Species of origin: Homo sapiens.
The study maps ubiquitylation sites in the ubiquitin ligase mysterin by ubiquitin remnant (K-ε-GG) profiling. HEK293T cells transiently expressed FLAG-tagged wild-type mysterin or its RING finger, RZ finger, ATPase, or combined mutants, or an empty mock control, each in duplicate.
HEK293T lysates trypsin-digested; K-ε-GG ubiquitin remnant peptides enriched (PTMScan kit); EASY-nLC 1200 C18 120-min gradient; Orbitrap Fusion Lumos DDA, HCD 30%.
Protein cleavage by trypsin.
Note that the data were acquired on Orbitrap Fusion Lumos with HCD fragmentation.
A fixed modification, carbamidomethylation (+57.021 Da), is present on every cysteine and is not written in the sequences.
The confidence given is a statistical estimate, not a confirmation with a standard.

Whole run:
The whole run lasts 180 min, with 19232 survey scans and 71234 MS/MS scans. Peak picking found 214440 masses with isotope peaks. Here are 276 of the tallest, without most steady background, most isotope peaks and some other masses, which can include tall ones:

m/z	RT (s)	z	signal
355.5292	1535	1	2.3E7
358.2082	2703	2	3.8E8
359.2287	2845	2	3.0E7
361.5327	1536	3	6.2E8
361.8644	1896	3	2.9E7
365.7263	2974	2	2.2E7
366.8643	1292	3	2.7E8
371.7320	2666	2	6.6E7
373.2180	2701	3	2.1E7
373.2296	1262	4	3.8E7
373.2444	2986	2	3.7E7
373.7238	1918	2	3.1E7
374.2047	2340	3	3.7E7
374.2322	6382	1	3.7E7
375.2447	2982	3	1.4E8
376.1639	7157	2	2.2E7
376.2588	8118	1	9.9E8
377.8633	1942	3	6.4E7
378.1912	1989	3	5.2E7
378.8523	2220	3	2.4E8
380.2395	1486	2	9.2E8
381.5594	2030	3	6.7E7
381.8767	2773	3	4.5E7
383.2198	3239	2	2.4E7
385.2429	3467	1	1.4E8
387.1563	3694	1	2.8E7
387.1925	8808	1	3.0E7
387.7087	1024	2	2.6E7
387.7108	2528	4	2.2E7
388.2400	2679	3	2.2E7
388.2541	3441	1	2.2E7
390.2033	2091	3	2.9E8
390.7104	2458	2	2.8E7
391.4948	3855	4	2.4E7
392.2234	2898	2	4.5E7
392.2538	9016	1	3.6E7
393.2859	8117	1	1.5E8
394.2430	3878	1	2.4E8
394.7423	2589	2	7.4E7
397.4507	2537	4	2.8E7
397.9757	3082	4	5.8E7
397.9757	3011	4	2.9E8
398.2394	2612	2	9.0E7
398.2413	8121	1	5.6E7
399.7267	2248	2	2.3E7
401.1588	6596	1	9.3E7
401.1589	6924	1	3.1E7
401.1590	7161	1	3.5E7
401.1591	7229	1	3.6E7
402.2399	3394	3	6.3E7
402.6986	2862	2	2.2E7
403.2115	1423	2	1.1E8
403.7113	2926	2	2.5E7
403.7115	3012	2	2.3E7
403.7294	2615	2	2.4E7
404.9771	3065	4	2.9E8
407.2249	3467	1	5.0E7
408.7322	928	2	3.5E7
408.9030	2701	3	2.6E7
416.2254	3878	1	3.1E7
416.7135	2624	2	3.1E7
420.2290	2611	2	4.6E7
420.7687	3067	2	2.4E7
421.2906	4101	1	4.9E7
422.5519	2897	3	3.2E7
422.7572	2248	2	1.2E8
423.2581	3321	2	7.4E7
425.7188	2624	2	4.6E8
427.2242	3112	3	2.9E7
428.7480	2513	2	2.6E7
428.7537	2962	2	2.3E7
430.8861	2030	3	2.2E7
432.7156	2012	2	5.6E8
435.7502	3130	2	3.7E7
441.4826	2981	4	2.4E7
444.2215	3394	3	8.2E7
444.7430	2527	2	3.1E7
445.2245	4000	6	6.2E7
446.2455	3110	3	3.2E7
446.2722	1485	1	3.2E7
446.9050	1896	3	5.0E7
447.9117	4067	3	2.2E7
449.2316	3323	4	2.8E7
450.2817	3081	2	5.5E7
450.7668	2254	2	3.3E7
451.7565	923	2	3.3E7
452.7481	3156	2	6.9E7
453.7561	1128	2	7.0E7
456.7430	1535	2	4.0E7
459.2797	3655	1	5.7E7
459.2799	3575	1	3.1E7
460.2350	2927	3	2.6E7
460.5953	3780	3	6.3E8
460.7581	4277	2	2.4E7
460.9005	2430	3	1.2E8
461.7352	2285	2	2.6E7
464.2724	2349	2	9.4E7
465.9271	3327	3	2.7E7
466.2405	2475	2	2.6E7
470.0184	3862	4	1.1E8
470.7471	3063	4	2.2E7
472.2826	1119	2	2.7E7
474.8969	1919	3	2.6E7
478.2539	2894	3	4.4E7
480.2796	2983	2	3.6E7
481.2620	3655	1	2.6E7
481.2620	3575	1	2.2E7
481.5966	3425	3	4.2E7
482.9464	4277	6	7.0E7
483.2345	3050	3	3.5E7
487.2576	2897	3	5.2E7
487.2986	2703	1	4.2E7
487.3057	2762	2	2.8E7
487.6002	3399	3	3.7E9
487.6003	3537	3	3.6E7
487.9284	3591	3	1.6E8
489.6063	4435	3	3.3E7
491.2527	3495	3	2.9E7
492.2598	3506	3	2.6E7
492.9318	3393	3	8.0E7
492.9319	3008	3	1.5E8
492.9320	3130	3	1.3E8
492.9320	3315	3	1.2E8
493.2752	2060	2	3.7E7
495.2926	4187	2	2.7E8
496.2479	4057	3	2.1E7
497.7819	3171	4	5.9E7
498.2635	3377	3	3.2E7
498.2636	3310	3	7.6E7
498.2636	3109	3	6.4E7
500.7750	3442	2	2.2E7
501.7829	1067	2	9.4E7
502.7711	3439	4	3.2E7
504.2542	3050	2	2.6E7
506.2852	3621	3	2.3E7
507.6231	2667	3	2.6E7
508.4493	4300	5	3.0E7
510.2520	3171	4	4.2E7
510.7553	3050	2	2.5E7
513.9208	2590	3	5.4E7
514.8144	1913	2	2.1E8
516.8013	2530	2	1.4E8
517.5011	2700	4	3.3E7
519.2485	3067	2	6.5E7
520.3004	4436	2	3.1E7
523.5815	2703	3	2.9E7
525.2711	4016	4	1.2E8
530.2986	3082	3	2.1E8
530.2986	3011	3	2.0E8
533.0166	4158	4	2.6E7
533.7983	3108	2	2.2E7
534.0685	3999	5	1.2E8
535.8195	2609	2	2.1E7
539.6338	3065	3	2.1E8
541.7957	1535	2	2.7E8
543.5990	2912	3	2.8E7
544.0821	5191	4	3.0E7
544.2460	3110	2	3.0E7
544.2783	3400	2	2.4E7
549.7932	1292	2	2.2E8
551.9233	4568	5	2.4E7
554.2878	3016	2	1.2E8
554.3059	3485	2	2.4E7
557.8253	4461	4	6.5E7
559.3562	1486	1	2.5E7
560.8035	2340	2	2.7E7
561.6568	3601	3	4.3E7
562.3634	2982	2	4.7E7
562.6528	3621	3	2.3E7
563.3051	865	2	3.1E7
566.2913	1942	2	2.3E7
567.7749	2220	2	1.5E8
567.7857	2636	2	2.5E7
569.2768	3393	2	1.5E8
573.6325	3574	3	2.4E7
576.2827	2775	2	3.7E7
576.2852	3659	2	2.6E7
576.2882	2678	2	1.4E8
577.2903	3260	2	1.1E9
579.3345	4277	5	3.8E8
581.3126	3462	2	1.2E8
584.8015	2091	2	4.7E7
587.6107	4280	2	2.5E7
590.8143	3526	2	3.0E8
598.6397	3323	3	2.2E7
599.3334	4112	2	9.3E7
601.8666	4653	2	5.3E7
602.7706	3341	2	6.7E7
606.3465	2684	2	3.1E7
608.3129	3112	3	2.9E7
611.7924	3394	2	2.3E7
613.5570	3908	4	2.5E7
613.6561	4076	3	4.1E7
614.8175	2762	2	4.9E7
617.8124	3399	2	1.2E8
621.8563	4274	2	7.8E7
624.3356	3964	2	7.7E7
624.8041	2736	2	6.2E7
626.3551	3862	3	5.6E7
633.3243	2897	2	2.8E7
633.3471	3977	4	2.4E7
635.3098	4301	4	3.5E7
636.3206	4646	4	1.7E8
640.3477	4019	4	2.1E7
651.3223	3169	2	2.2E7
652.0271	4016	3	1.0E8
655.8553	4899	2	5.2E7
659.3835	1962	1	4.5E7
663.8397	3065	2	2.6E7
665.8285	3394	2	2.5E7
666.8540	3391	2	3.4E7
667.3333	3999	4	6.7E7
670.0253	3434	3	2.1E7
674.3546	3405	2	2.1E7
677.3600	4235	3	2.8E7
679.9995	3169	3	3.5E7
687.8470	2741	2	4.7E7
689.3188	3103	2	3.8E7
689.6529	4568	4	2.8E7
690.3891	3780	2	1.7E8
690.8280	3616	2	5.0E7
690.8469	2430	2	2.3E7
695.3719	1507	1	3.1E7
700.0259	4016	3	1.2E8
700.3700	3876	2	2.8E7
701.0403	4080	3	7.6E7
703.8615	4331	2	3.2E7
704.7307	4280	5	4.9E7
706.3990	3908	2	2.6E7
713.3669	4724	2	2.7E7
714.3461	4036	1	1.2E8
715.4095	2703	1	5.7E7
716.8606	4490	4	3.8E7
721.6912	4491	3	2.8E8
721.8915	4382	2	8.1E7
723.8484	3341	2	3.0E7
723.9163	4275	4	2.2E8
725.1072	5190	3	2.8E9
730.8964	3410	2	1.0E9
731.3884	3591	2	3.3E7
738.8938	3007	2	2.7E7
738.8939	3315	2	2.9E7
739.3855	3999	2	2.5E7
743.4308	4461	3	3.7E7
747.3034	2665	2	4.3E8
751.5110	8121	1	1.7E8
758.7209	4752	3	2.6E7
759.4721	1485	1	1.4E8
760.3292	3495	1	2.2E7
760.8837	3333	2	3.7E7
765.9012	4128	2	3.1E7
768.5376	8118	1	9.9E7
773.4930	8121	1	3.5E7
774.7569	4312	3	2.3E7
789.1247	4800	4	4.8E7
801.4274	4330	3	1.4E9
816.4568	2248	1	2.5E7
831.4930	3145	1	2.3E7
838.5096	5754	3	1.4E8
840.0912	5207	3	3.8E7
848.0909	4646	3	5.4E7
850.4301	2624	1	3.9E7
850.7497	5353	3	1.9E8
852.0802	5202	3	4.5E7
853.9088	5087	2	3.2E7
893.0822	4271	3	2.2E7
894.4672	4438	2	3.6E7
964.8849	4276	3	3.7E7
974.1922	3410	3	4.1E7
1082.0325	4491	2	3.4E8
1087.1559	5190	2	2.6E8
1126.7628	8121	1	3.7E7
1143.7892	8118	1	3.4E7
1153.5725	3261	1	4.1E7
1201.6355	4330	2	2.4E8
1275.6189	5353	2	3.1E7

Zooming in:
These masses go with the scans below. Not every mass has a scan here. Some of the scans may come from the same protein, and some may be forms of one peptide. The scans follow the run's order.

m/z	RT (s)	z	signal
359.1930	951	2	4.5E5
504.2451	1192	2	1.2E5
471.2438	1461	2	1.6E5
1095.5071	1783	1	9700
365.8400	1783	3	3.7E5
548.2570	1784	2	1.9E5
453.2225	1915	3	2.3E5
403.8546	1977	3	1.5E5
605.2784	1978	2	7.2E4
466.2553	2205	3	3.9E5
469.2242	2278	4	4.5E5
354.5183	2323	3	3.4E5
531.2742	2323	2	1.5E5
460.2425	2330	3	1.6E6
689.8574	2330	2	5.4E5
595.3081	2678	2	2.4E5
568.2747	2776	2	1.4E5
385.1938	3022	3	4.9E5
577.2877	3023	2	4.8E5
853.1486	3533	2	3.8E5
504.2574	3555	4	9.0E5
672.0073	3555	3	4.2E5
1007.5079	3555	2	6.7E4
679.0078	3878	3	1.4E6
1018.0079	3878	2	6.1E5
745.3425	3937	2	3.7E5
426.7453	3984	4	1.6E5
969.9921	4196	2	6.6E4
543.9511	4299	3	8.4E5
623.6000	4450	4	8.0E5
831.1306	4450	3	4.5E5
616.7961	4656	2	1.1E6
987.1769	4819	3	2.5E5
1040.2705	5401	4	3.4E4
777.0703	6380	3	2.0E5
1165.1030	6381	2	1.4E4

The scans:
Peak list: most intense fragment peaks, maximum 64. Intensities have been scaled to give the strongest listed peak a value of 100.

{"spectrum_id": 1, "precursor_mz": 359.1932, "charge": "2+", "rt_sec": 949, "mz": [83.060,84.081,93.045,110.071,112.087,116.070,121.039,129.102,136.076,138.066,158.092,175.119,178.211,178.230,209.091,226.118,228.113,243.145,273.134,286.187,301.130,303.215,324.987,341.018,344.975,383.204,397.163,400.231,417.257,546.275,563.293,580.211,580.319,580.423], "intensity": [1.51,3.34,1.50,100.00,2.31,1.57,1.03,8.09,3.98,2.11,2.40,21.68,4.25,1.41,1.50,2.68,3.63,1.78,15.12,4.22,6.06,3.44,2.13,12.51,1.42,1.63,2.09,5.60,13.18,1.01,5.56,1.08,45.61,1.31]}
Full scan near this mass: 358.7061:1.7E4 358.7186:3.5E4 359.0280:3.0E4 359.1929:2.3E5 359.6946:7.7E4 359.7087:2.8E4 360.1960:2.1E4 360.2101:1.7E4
Proposed peptide: HGPPGPR
Probability correct: 0.70
Could also be: -
From: Isoform 4 of 45 kDa calcium-binding protein (SDF4, Q9BRK5-4), if the peptide is right
Identified fragments:
110.071 imm. H
112.087 imm. R-NH3
158.092 y1-NH3
175.119 y1
563.293 y6-NH3
580.319 y6

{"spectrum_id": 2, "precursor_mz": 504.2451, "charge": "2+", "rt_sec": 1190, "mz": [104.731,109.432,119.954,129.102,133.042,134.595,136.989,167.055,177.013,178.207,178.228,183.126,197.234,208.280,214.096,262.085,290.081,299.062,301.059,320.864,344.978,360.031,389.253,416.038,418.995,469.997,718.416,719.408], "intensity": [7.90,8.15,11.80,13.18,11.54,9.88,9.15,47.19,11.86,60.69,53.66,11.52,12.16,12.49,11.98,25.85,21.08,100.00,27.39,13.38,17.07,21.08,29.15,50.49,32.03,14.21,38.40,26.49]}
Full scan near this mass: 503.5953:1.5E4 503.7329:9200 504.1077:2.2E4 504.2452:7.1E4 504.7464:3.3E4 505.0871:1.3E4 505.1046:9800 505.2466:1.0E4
Proposed peptide: no peptide assigned

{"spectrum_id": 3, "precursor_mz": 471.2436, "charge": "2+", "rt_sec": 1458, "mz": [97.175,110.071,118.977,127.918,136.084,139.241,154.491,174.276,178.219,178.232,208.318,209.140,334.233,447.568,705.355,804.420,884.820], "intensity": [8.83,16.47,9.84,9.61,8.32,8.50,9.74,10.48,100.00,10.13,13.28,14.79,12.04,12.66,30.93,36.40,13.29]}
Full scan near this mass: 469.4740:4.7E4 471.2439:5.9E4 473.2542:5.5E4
Proposed peptide: HVDSLSQR
Probability correct: 0.75
Could also be: -
From: Septin-9 (SEPTIN9, Q9UHD8), if the peptide is right
Identified fragments:
110.071 imm. H
209.140 a2
705.355 y6
804.420 y7

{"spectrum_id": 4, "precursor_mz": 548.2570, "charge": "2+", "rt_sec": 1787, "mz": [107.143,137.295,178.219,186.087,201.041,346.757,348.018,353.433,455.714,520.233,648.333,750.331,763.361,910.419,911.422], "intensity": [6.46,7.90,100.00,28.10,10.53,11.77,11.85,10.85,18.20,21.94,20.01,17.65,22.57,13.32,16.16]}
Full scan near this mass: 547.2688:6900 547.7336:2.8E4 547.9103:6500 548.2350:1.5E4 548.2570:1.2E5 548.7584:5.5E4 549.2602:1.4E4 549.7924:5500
Proposed peptide: ANFDKESER
Probability correct: 0.99
Could also be: -
From: Importin subunit beta-1 (KPNB1, Q14974)
Identified fragments:
186.087 b2
455.714 y7++
520.233 y4
648.333 y5
763.361 y6
910.419 y7

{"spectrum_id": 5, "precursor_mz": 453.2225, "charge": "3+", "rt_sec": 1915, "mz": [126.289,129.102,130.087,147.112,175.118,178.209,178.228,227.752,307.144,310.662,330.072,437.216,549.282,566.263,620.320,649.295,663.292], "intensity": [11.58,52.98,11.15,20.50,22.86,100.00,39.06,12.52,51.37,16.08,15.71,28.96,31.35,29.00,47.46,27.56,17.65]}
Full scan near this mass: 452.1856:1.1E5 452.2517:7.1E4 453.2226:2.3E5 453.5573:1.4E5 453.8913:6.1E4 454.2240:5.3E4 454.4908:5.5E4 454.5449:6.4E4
Proposed peptide: HGLEETAAK[GG]CK
Probability correct: 0.99
Could also be: -
From: Estradiol 17-beta-dehydrogenase 11 (HSD17B11, Q8NBQ5)
Identified fragments:
129.102 y1-H2O
130.087 y1-NH3
147.112 y1
307.144 y2
310.662 y4++
437.216 b4
549.282 y3
566.263 b5
620.320 y4
649.295 b6-H2O

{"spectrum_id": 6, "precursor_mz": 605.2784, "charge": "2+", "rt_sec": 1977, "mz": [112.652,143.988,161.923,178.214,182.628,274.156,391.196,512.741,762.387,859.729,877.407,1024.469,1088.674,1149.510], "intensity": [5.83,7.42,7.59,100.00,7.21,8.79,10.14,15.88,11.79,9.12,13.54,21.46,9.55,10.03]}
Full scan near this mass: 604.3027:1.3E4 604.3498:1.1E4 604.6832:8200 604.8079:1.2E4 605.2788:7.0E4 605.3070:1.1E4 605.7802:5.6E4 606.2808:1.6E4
Relative to scan 4, the neutral mass is about 114.04 Da heavier. Shifted by that mass, divided by the ion's charge: that scan's y5 to 762.387, y6 to 877.407, y7 to 1024.469, y7++ to 512.741.
Proposed peptide: ANFDK[GG]ESER
Probability correct: 0.99
Could also be: -
From: Importin subunit beta-1 (KPNB1, Q14974)
Identified fragments:
391.196 y3
512.741 y7++
762.387 y5
877.407 y6
1024.469 y7

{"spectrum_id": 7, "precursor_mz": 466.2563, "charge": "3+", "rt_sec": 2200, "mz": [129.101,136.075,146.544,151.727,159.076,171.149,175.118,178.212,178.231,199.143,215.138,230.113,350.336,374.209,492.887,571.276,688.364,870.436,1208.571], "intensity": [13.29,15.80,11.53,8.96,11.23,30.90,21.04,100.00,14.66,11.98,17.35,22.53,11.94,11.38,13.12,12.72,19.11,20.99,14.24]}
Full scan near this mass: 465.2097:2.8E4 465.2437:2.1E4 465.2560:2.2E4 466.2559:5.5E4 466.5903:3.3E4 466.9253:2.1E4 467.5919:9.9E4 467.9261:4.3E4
Proposed peptide: none found

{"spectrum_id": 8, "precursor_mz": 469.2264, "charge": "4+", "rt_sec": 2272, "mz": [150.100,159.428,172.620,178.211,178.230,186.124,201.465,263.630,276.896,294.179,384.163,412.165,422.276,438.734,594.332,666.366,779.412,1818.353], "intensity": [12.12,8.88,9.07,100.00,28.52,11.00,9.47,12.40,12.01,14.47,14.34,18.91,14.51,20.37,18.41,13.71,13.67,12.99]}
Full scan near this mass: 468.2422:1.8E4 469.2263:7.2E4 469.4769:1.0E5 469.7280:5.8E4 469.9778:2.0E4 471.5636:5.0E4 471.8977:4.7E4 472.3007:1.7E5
Proposed peptide: EYHPDK[GG]NPNAGDKFK
Probability correct: 0.90
Could also be: -
From: DnaJ homolog subfamily A member 2 (DNAJA2, O60884)
Identified fragments:
294.179 y2
412.165 b3-H2O
422.276 y3
438.734 y8++
594.332 y5
779.412 y7

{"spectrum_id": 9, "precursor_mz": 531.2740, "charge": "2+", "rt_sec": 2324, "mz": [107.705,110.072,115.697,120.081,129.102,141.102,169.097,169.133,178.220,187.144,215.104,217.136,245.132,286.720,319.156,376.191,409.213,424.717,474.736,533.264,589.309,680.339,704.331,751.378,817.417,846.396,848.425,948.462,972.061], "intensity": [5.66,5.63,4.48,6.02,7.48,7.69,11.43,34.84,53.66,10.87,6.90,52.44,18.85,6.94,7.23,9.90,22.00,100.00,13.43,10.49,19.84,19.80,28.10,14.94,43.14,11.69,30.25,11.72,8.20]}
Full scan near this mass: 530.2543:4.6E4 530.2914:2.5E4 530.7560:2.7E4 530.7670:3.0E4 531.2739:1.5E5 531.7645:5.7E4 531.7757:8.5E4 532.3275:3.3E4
Proposed peptide: LMLDGDRNK
Probability correct: 0.99
Could also be: -
From: Plastin-3 (PLS3, P13797)
Identified fragments:
129.102 y1-H2O
217.136 a2
245.132 b2
409.213 y7++
474.736 y8++
589.309 y5
704.331 y6
817.417 y7
948.462 y8

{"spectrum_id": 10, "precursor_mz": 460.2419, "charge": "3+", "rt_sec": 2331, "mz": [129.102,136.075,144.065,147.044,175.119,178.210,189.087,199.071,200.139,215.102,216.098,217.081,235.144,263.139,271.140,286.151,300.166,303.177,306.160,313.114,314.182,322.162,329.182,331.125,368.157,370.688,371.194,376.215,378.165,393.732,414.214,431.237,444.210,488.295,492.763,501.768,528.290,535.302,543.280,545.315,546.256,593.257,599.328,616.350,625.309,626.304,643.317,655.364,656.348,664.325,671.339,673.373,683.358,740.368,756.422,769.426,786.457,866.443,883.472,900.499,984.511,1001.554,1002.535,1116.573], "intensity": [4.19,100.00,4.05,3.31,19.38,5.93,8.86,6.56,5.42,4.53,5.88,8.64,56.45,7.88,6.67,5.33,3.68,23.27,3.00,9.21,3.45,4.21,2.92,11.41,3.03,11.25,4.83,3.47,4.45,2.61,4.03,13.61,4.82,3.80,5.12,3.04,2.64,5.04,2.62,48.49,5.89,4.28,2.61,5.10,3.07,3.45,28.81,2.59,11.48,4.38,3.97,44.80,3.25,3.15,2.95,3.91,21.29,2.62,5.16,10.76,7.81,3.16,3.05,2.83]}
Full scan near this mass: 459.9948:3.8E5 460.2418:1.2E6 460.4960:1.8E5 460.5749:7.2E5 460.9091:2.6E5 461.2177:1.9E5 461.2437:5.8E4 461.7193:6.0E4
Proposed peptide: YVDTNLQK[GG]QR
Probability correct: 0.99
Could also be: -
From: Mortality factor 4-like protein 1 (MORF4L1, Q9UBU8)
Identified fragments:
136.075 imm. Y
175.119 y1
189.087 int(DT-CO)
199.071 int(DT-H2O)
215.102 int(VD)
216.098 int(TN)
217.081 int(DT)
235.144 a2
263.139 b2
286.151 y2-NH3
303.177 y2
313.114 int(DTN-H2O)
329.182 int(TNL)
331.125 int(DTN)
378.165 b3
393.732 y5++
444.210 int(DTNL)
492.763 y7-NH3++
528.290 y3-NH3
545.315 y3
593.257 b5
655.364 y4-H2O
656.348 y4-NH3
673.373 y4
769.426 y5-NH3
786.457 y5
883.472 y6-NH3
900.499 y6
1001.554 y7
1116.573 y8

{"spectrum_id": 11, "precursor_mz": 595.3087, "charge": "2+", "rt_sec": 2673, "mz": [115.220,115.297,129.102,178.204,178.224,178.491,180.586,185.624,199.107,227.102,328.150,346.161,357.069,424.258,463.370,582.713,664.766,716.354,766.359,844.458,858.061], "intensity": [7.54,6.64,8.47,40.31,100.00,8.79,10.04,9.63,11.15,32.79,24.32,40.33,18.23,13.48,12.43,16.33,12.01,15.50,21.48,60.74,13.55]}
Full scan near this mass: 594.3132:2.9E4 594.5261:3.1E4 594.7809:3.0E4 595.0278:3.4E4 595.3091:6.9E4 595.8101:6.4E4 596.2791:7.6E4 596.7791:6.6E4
Proposed peptide: no reliable match

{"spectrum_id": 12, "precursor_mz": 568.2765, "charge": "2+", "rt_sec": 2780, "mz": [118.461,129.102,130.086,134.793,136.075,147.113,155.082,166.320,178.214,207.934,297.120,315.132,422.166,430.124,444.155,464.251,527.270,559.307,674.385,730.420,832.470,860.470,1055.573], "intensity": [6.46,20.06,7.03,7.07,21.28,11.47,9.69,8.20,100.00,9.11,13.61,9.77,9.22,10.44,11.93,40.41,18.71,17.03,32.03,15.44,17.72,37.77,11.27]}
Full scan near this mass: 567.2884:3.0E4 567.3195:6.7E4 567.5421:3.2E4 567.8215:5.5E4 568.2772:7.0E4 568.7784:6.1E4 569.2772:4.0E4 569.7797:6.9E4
Proposed peptide: EANM[Oxidation]PLPGYK
Probability correct: 0.90
Could also be: -
From: Plastin-3 (PLS3, P13797)
Identified fragments:
129.102 y1-H2O
130.086 y1-NH3
136.075 imm. Y
147.113 y1
297.120 b3-H2O
315.132 b3
444.155 b4-H2O
464.251 y4
674.385 y6

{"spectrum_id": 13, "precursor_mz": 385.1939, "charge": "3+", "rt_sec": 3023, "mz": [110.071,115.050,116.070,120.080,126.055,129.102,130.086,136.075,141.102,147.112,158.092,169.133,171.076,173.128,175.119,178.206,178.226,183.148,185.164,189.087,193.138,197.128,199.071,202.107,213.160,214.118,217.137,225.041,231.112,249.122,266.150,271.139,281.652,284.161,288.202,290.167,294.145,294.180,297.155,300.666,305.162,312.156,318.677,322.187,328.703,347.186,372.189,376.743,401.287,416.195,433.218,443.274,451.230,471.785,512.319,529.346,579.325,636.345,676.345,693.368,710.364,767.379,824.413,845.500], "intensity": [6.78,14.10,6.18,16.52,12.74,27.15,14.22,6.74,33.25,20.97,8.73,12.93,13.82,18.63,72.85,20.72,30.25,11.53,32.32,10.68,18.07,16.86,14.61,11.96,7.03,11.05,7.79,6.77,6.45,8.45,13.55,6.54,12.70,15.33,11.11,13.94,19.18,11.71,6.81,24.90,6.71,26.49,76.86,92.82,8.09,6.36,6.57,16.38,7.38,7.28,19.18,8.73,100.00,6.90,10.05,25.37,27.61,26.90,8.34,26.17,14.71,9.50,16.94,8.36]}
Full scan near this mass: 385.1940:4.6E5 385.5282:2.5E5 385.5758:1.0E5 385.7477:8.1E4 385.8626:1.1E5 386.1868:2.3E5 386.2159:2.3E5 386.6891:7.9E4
Proposed peptide: ESIMK[GG]EFR
Probability correct: 0.99
Could also be: -
From: Eukaryotic initiation factor 4A-III (EIF4A3, P38919)
Identified fragments:
120.080 imm. F
158.092 y1-NH3
175.119 y1
189.087 a2
199.071 b2-H2O
305.162 y2-NH3
312.156 b3-H2O
322.187 y2
347.186 y4++
433.218 y3-H2O
451.230 y3
676.345 y4-NH3
693.368 y4
824.413 y5

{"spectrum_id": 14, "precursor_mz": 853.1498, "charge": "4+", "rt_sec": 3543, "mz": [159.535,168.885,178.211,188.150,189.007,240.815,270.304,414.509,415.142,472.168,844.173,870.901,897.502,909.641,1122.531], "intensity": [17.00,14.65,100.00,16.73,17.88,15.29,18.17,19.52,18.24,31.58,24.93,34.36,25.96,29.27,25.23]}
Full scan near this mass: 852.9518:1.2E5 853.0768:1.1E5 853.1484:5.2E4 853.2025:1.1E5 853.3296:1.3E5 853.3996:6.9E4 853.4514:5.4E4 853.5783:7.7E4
Proposed peptide: none found

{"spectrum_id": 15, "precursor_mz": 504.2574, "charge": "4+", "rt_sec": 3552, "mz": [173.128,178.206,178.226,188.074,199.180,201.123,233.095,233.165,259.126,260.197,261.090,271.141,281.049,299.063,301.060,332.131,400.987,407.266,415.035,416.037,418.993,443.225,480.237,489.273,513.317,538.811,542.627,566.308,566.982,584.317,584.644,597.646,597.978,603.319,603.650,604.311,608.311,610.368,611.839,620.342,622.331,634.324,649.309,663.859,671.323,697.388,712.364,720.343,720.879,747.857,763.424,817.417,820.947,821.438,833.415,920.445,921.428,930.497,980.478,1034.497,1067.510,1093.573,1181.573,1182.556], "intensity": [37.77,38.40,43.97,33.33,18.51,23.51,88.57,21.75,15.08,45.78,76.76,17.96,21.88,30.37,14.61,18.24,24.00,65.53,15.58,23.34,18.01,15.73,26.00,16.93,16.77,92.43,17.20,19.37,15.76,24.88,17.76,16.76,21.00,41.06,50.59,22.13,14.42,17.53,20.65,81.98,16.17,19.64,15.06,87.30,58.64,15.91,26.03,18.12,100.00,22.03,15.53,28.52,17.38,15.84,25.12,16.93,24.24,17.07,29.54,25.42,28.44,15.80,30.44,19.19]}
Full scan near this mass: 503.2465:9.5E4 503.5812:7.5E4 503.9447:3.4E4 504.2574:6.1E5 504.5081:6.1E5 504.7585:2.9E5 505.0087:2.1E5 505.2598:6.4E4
Proposed peptide: MEAK[GG]NSYVRDDAIFIK
Probability correct: 0.99
Could also be: -
From: TNF receptor-associated factor 2 (TRAF2, Q12933)
Identified fragments:
233.095 a2
260.197 y2
261.090 b2
332.131 b3
407.266 y3
443.225 int(EAK[GG])
489.273 y8++
538.811 y9++
620.342 y10++
663.859 y11++
712.364 y12-NH3++
720.879 y12++
821.438 y7

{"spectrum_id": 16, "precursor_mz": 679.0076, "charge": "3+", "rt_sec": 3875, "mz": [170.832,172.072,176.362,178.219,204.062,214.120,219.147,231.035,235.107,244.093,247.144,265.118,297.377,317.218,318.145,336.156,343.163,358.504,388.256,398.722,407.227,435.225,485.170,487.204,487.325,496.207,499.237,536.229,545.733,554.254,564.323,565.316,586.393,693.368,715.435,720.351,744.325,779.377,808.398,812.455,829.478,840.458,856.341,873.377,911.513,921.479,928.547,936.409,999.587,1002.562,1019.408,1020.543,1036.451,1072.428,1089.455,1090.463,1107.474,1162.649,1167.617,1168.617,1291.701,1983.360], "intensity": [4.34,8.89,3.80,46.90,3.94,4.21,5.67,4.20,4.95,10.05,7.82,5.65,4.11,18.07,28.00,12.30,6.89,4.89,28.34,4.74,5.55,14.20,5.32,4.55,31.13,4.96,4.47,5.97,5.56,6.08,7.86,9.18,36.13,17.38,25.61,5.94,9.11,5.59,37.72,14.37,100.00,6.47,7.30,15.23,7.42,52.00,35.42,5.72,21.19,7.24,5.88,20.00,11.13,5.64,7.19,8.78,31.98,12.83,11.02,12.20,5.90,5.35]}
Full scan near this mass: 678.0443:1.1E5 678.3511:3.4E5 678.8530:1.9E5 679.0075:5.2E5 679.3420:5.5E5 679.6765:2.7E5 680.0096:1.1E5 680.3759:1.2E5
Proposed peptide: GNTDNK[GG]EYAVNEVVAGIK
Probability correct: 0.99
Could also be: -
From: Mortality factor 4-like protein 1 (MORF4L1, Q9UBU8)
Identified fragments:
172.072 b2
214.120 int(VN)
235.107 int(YA)
244.093 int(NE)
317.218 y3
343.163 int(VNE)
388.256 y4
485.170 b5-NH3
487.325 y5
545.733 b9-NH3++
586.393 y6
715.435 y7
744.325 b6
812.455 y8-NH3
829.478 y8
856.341 b7-NH3
873.377 b7
911.513 y9-NH3
928.547 y9
999.587 y10
1019.408 b8-NH3
1089.455 b9-H2O
1090.463 b9-H2O iso1
1107.474 b9
1162.649 y11
1291.701 y12

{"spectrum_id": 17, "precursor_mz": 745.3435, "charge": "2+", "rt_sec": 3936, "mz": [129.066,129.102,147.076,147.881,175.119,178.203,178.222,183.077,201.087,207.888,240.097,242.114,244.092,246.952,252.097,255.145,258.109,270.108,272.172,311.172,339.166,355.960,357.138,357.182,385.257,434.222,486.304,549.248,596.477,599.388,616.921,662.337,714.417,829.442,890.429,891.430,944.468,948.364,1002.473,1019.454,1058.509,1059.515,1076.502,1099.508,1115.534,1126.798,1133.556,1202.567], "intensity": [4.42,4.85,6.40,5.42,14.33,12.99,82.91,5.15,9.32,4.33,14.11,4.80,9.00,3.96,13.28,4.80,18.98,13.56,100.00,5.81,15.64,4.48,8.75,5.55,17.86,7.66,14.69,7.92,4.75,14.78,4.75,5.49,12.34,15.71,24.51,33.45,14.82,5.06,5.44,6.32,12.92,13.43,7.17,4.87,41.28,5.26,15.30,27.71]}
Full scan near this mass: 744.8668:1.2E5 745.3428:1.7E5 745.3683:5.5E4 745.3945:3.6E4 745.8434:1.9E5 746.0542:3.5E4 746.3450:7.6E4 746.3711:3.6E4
Proposed peptide: [Acetyl]-ASSSGNDDDLTIPR
Probability correct: 0.99
Could also be: -
From: Protein Dr1 (DR1, Q01658)
Identified fragments:
175.119 y1
183.077 b2-H2O
201.087 b2
255.145 y2-NH3
270.108 b3-H2O
272.172 y2
357.138 b4-H2O
385.257 y3
486.304 y4
599.388 y5
714.417 y6
829.442 y7
944.468 y8
1058.509 y9
1059.515 y9 iso1
1115.534 y10
1202.567 y11

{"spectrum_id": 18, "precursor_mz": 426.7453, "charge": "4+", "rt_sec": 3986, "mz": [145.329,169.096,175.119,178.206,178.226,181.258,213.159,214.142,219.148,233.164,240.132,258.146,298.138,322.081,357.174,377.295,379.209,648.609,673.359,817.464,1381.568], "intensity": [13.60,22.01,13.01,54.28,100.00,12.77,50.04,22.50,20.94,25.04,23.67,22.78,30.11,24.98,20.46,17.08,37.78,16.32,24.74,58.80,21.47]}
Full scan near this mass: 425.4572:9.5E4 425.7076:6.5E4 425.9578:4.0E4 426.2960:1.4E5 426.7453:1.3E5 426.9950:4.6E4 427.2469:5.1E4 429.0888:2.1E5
Proposed peptide: no reliable match

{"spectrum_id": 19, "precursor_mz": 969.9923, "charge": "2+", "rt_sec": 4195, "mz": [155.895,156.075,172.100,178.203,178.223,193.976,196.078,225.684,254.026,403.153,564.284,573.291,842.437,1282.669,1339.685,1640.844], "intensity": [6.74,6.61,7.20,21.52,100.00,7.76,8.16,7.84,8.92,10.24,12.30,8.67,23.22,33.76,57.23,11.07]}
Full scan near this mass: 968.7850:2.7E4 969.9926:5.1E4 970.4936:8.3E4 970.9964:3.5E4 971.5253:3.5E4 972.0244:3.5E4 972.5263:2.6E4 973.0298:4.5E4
Proposed peptide: NPSTSLGPTLEPEEVVNR
Probability correct: 0.60
Could also be: -
From: Estradiol 17-beta-dehydrogenase 11 (HSD17B11, Q8NBQ5), if the peptide is right
Identified fragments:
842.437 y7
1282.669 y11
1339.685 y12
1640.844 y15

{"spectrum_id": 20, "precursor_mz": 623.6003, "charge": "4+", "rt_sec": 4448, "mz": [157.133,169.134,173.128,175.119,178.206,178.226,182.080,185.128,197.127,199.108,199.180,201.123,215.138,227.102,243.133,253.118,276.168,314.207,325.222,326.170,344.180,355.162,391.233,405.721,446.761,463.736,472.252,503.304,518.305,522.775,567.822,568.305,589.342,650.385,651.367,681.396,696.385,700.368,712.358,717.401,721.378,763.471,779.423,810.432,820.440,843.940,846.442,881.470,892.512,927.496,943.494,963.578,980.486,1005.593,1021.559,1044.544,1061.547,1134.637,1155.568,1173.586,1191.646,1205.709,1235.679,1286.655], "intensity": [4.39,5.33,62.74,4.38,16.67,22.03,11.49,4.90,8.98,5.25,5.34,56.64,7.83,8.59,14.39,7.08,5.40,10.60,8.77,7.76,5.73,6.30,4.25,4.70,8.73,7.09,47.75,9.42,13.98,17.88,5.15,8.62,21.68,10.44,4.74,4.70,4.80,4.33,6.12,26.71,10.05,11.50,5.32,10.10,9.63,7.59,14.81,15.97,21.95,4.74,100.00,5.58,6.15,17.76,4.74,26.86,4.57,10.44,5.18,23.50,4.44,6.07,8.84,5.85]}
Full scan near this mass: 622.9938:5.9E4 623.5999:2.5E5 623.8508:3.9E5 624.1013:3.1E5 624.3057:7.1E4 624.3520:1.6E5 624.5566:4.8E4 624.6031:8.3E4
Proposed peptide: SLLPVKPVEIEIETPEQAK[GG]TR
Probability correct: 0.99
Could also be: -
From: DNA repair protein complementing XP-C cells (XPC, Q01831)
Identified fragments:
169.134 int(PV-CO)
173.128 a2
175.119 y1
197.127 int(PV)
199.108 int(TP)
201.123 b2
215.138 int(EI-CO)
227.102 int(PE)
243.133 int(EI)
276.168 y2
314.207 b3
325.222 int(PVK)
326.170 int(PVE)
344.180 int(IET)
355.162 int(PEQ)
463.736 y7-NH3++
472.252 y7++
518.305 y3
522.775 y8++
589.342 y4
650.385 int(PVKPVE)
700.368 y5-NH3
717.401 y5
846.442 y6
943.494 y7
1044.544 y8
1155.568 y9-H2O
1173.586 y9
1205.709 b11

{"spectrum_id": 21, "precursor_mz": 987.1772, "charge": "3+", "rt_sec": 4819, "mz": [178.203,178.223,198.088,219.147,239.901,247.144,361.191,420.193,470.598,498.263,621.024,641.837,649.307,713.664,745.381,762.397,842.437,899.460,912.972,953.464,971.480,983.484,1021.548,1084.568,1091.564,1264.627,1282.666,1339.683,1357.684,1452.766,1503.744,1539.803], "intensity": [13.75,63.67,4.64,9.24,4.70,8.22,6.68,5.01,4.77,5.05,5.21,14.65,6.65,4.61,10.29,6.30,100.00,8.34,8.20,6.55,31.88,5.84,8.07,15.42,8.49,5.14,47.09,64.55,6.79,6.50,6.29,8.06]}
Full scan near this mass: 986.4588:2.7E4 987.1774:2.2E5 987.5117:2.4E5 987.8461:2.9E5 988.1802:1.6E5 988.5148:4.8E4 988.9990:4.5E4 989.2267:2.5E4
Proposed peptide: FVNTGFIK[GG]NPSTSLGPTLEPEEVVNR
Probability correct: 0.90
Could also be: -
From: Estradiol 17-beta-dehydrogenase 11 (HSD17B11, Q8NBQ5)
Identified fragments:
219.147 a2
247.144 b2
361.191 b3
641.837 y11++
745.381 y6
842.437 y7
912.972 y17++
953.464 y8-H2O
971.480 y8
1021.548 b8
1084.568 y9
1282.666 y11
1339.683 y12
1452.766 y13
1539.803 y14

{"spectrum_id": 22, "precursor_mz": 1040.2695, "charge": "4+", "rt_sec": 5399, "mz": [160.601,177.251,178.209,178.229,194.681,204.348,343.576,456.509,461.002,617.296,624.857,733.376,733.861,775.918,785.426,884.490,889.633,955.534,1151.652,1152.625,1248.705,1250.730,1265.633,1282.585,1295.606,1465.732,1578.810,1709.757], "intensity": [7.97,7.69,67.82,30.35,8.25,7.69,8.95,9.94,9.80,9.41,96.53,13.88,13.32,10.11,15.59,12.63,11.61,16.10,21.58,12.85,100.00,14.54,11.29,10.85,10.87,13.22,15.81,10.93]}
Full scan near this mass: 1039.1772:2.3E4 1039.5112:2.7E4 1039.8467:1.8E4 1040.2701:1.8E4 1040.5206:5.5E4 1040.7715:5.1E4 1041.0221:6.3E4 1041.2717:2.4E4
Proposed peptide: LAEPQLREENDLGLFGYWQTEEYQPPVAVDGK[GG]VPR
Probability correct: 0.60
Could also be: -
From: DNA repair protein complementing XP-C cells (XPC, Q01831), if the peptide is right
Identified fragments:
624.857 y11++
733.376 b13++
785.426 y6
884.490 y7
955.534 y8
1151.652 y10
1248.705 y11
1465.732 b13
1578.810 b14

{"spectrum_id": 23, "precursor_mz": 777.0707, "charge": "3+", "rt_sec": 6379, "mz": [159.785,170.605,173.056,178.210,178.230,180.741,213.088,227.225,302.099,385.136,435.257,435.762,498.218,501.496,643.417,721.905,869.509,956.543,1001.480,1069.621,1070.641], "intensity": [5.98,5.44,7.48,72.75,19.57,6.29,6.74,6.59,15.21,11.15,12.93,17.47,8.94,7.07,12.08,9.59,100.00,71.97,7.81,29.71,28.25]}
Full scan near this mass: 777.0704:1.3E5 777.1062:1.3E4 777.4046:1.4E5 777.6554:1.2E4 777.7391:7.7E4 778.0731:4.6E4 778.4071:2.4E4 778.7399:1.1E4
Proposed peptide: DGETLEELMK[GG]LSPEELLLR
Probability correct: 0.90
Could also be: -
From: Plastin-3 (PLS3, P13797)
Identified fragments:
173.056 b2
302.099 b3
385.136 b4-H2O
435.257 y7++
498.218 b5-H2O
643.417 y5
721.905 y11++
869.509 y7
956.543 y8
1069.621 y9

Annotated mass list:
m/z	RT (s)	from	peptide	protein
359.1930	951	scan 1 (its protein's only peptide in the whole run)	HGPPGPR (uncertain)	SDF4, if the peptide is right (rests on one peptide)
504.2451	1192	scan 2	unlabelled	-
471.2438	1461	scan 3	HVDSLSQR (uncertain)	SEPTIN9, if the peptide is right
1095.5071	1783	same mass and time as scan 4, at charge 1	ANFDKESER	KPNB1
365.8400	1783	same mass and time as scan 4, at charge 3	ANFDKESER	KPNB1
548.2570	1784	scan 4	ANFDKESER	KPNB1
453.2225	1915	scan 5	HGLEETAAK[GG]CK	HSD17B11
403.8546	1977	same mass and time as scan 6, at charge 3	ANFDK[GG]ESER	KPNB1
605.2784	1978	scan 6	ANFDK[GG]ESER	KPNB1
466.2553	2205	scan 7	unlabelled	-
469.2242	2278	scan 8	EYHPDK[GG]NPNAGDKFK	DNAJA2
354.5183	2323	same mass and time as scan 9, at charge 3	LMLDGDRNK	PLS3
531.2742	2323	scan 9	LMLDGDRNK	PLS3
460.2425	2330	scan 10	YVDTNLQK[GG]QR	MORF4L1
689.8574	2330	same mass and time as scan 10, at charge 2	YVDTNLQK[GG]QR	MORF4L1
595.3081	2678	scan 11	unlabelled	-
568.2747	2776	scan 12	EANM[Oxidation]PLPGYK	PLS3
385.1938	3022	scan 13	ESIMK[GG]EFR	EIF4A3
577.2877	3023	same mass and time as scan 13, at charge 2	ESIMK[GG]EFR	EIF4A3
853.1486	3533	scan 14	unlabelled	-
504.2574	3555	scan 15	MEAK[GG]NSYVRDDAIFIK	TRAF2
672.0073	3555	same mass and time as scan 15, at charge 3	MEAK[GG]NSYVRDDAIFIK	TRAF2
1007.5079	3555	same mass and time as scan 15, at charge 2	MEAK[GG]NSYVRDDAIFIK	TRAF2
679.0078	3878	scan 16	GNTDNK[GG]EYAVNEVVAGIK	MORF4L1
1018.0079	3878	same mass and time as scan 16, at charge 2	GNTDNK[GG]EYAVNEVVAGIK	MORF4L1
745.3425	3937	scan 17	[Acetyl]-ASSSGNDDDLTIPR	DR1
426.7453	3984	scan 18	unlabelled	-
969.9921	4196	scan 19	NPSTSLGPTLEPEEVVNR (uncertain)	HSD17B11, if the peptide is right
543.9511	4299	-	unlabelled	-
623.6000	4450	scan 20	SLLPVKPVEIEIETPEQAK[GG]TR	XPC
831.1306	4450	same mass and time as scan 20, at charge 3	SLLPVKPVEIEIETPEQAK[GG]TR	XPC
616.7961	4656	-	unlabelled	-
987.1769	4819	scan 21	FVNTGFIK[GG]NPSTSLGPTLEPEEVVNR	HSD17B11
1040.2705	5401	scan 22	LAEPQLREENDLGLFGYWQTEEYQPPVAVDGK[GG]VPR (uncertain)	XPC, if the peptide is right
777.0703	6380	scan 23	DGETLEELMK[GG]LSPEELLLR	PLS3
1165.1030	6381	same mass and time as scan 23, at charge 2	DGETLEELMK[GG]LSPEELLLR	PLS3

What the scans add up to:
- Scans 5 and 21: 2 peptides of Estradiol 17-beta-dehydrogenase 11 (HSD17B11, Q8NBQ5). These scans cover residues 71-81 and 220-245 of its 300 residues. Scan 19 may belong here too.
- Scans 9, 12 and 23: 3 peptides of Plastin-3 (PLS3, P13797). These scans cover residues 43-52, 60-68 and 257-275 of its 630 residues.
- Scans 10 and 16: 2 peptides of Mortality factor 4-like protein 1 (MORF4L1, Q9UBU8). These scans cover residues 104-113 and 244-261 of its 362 residues.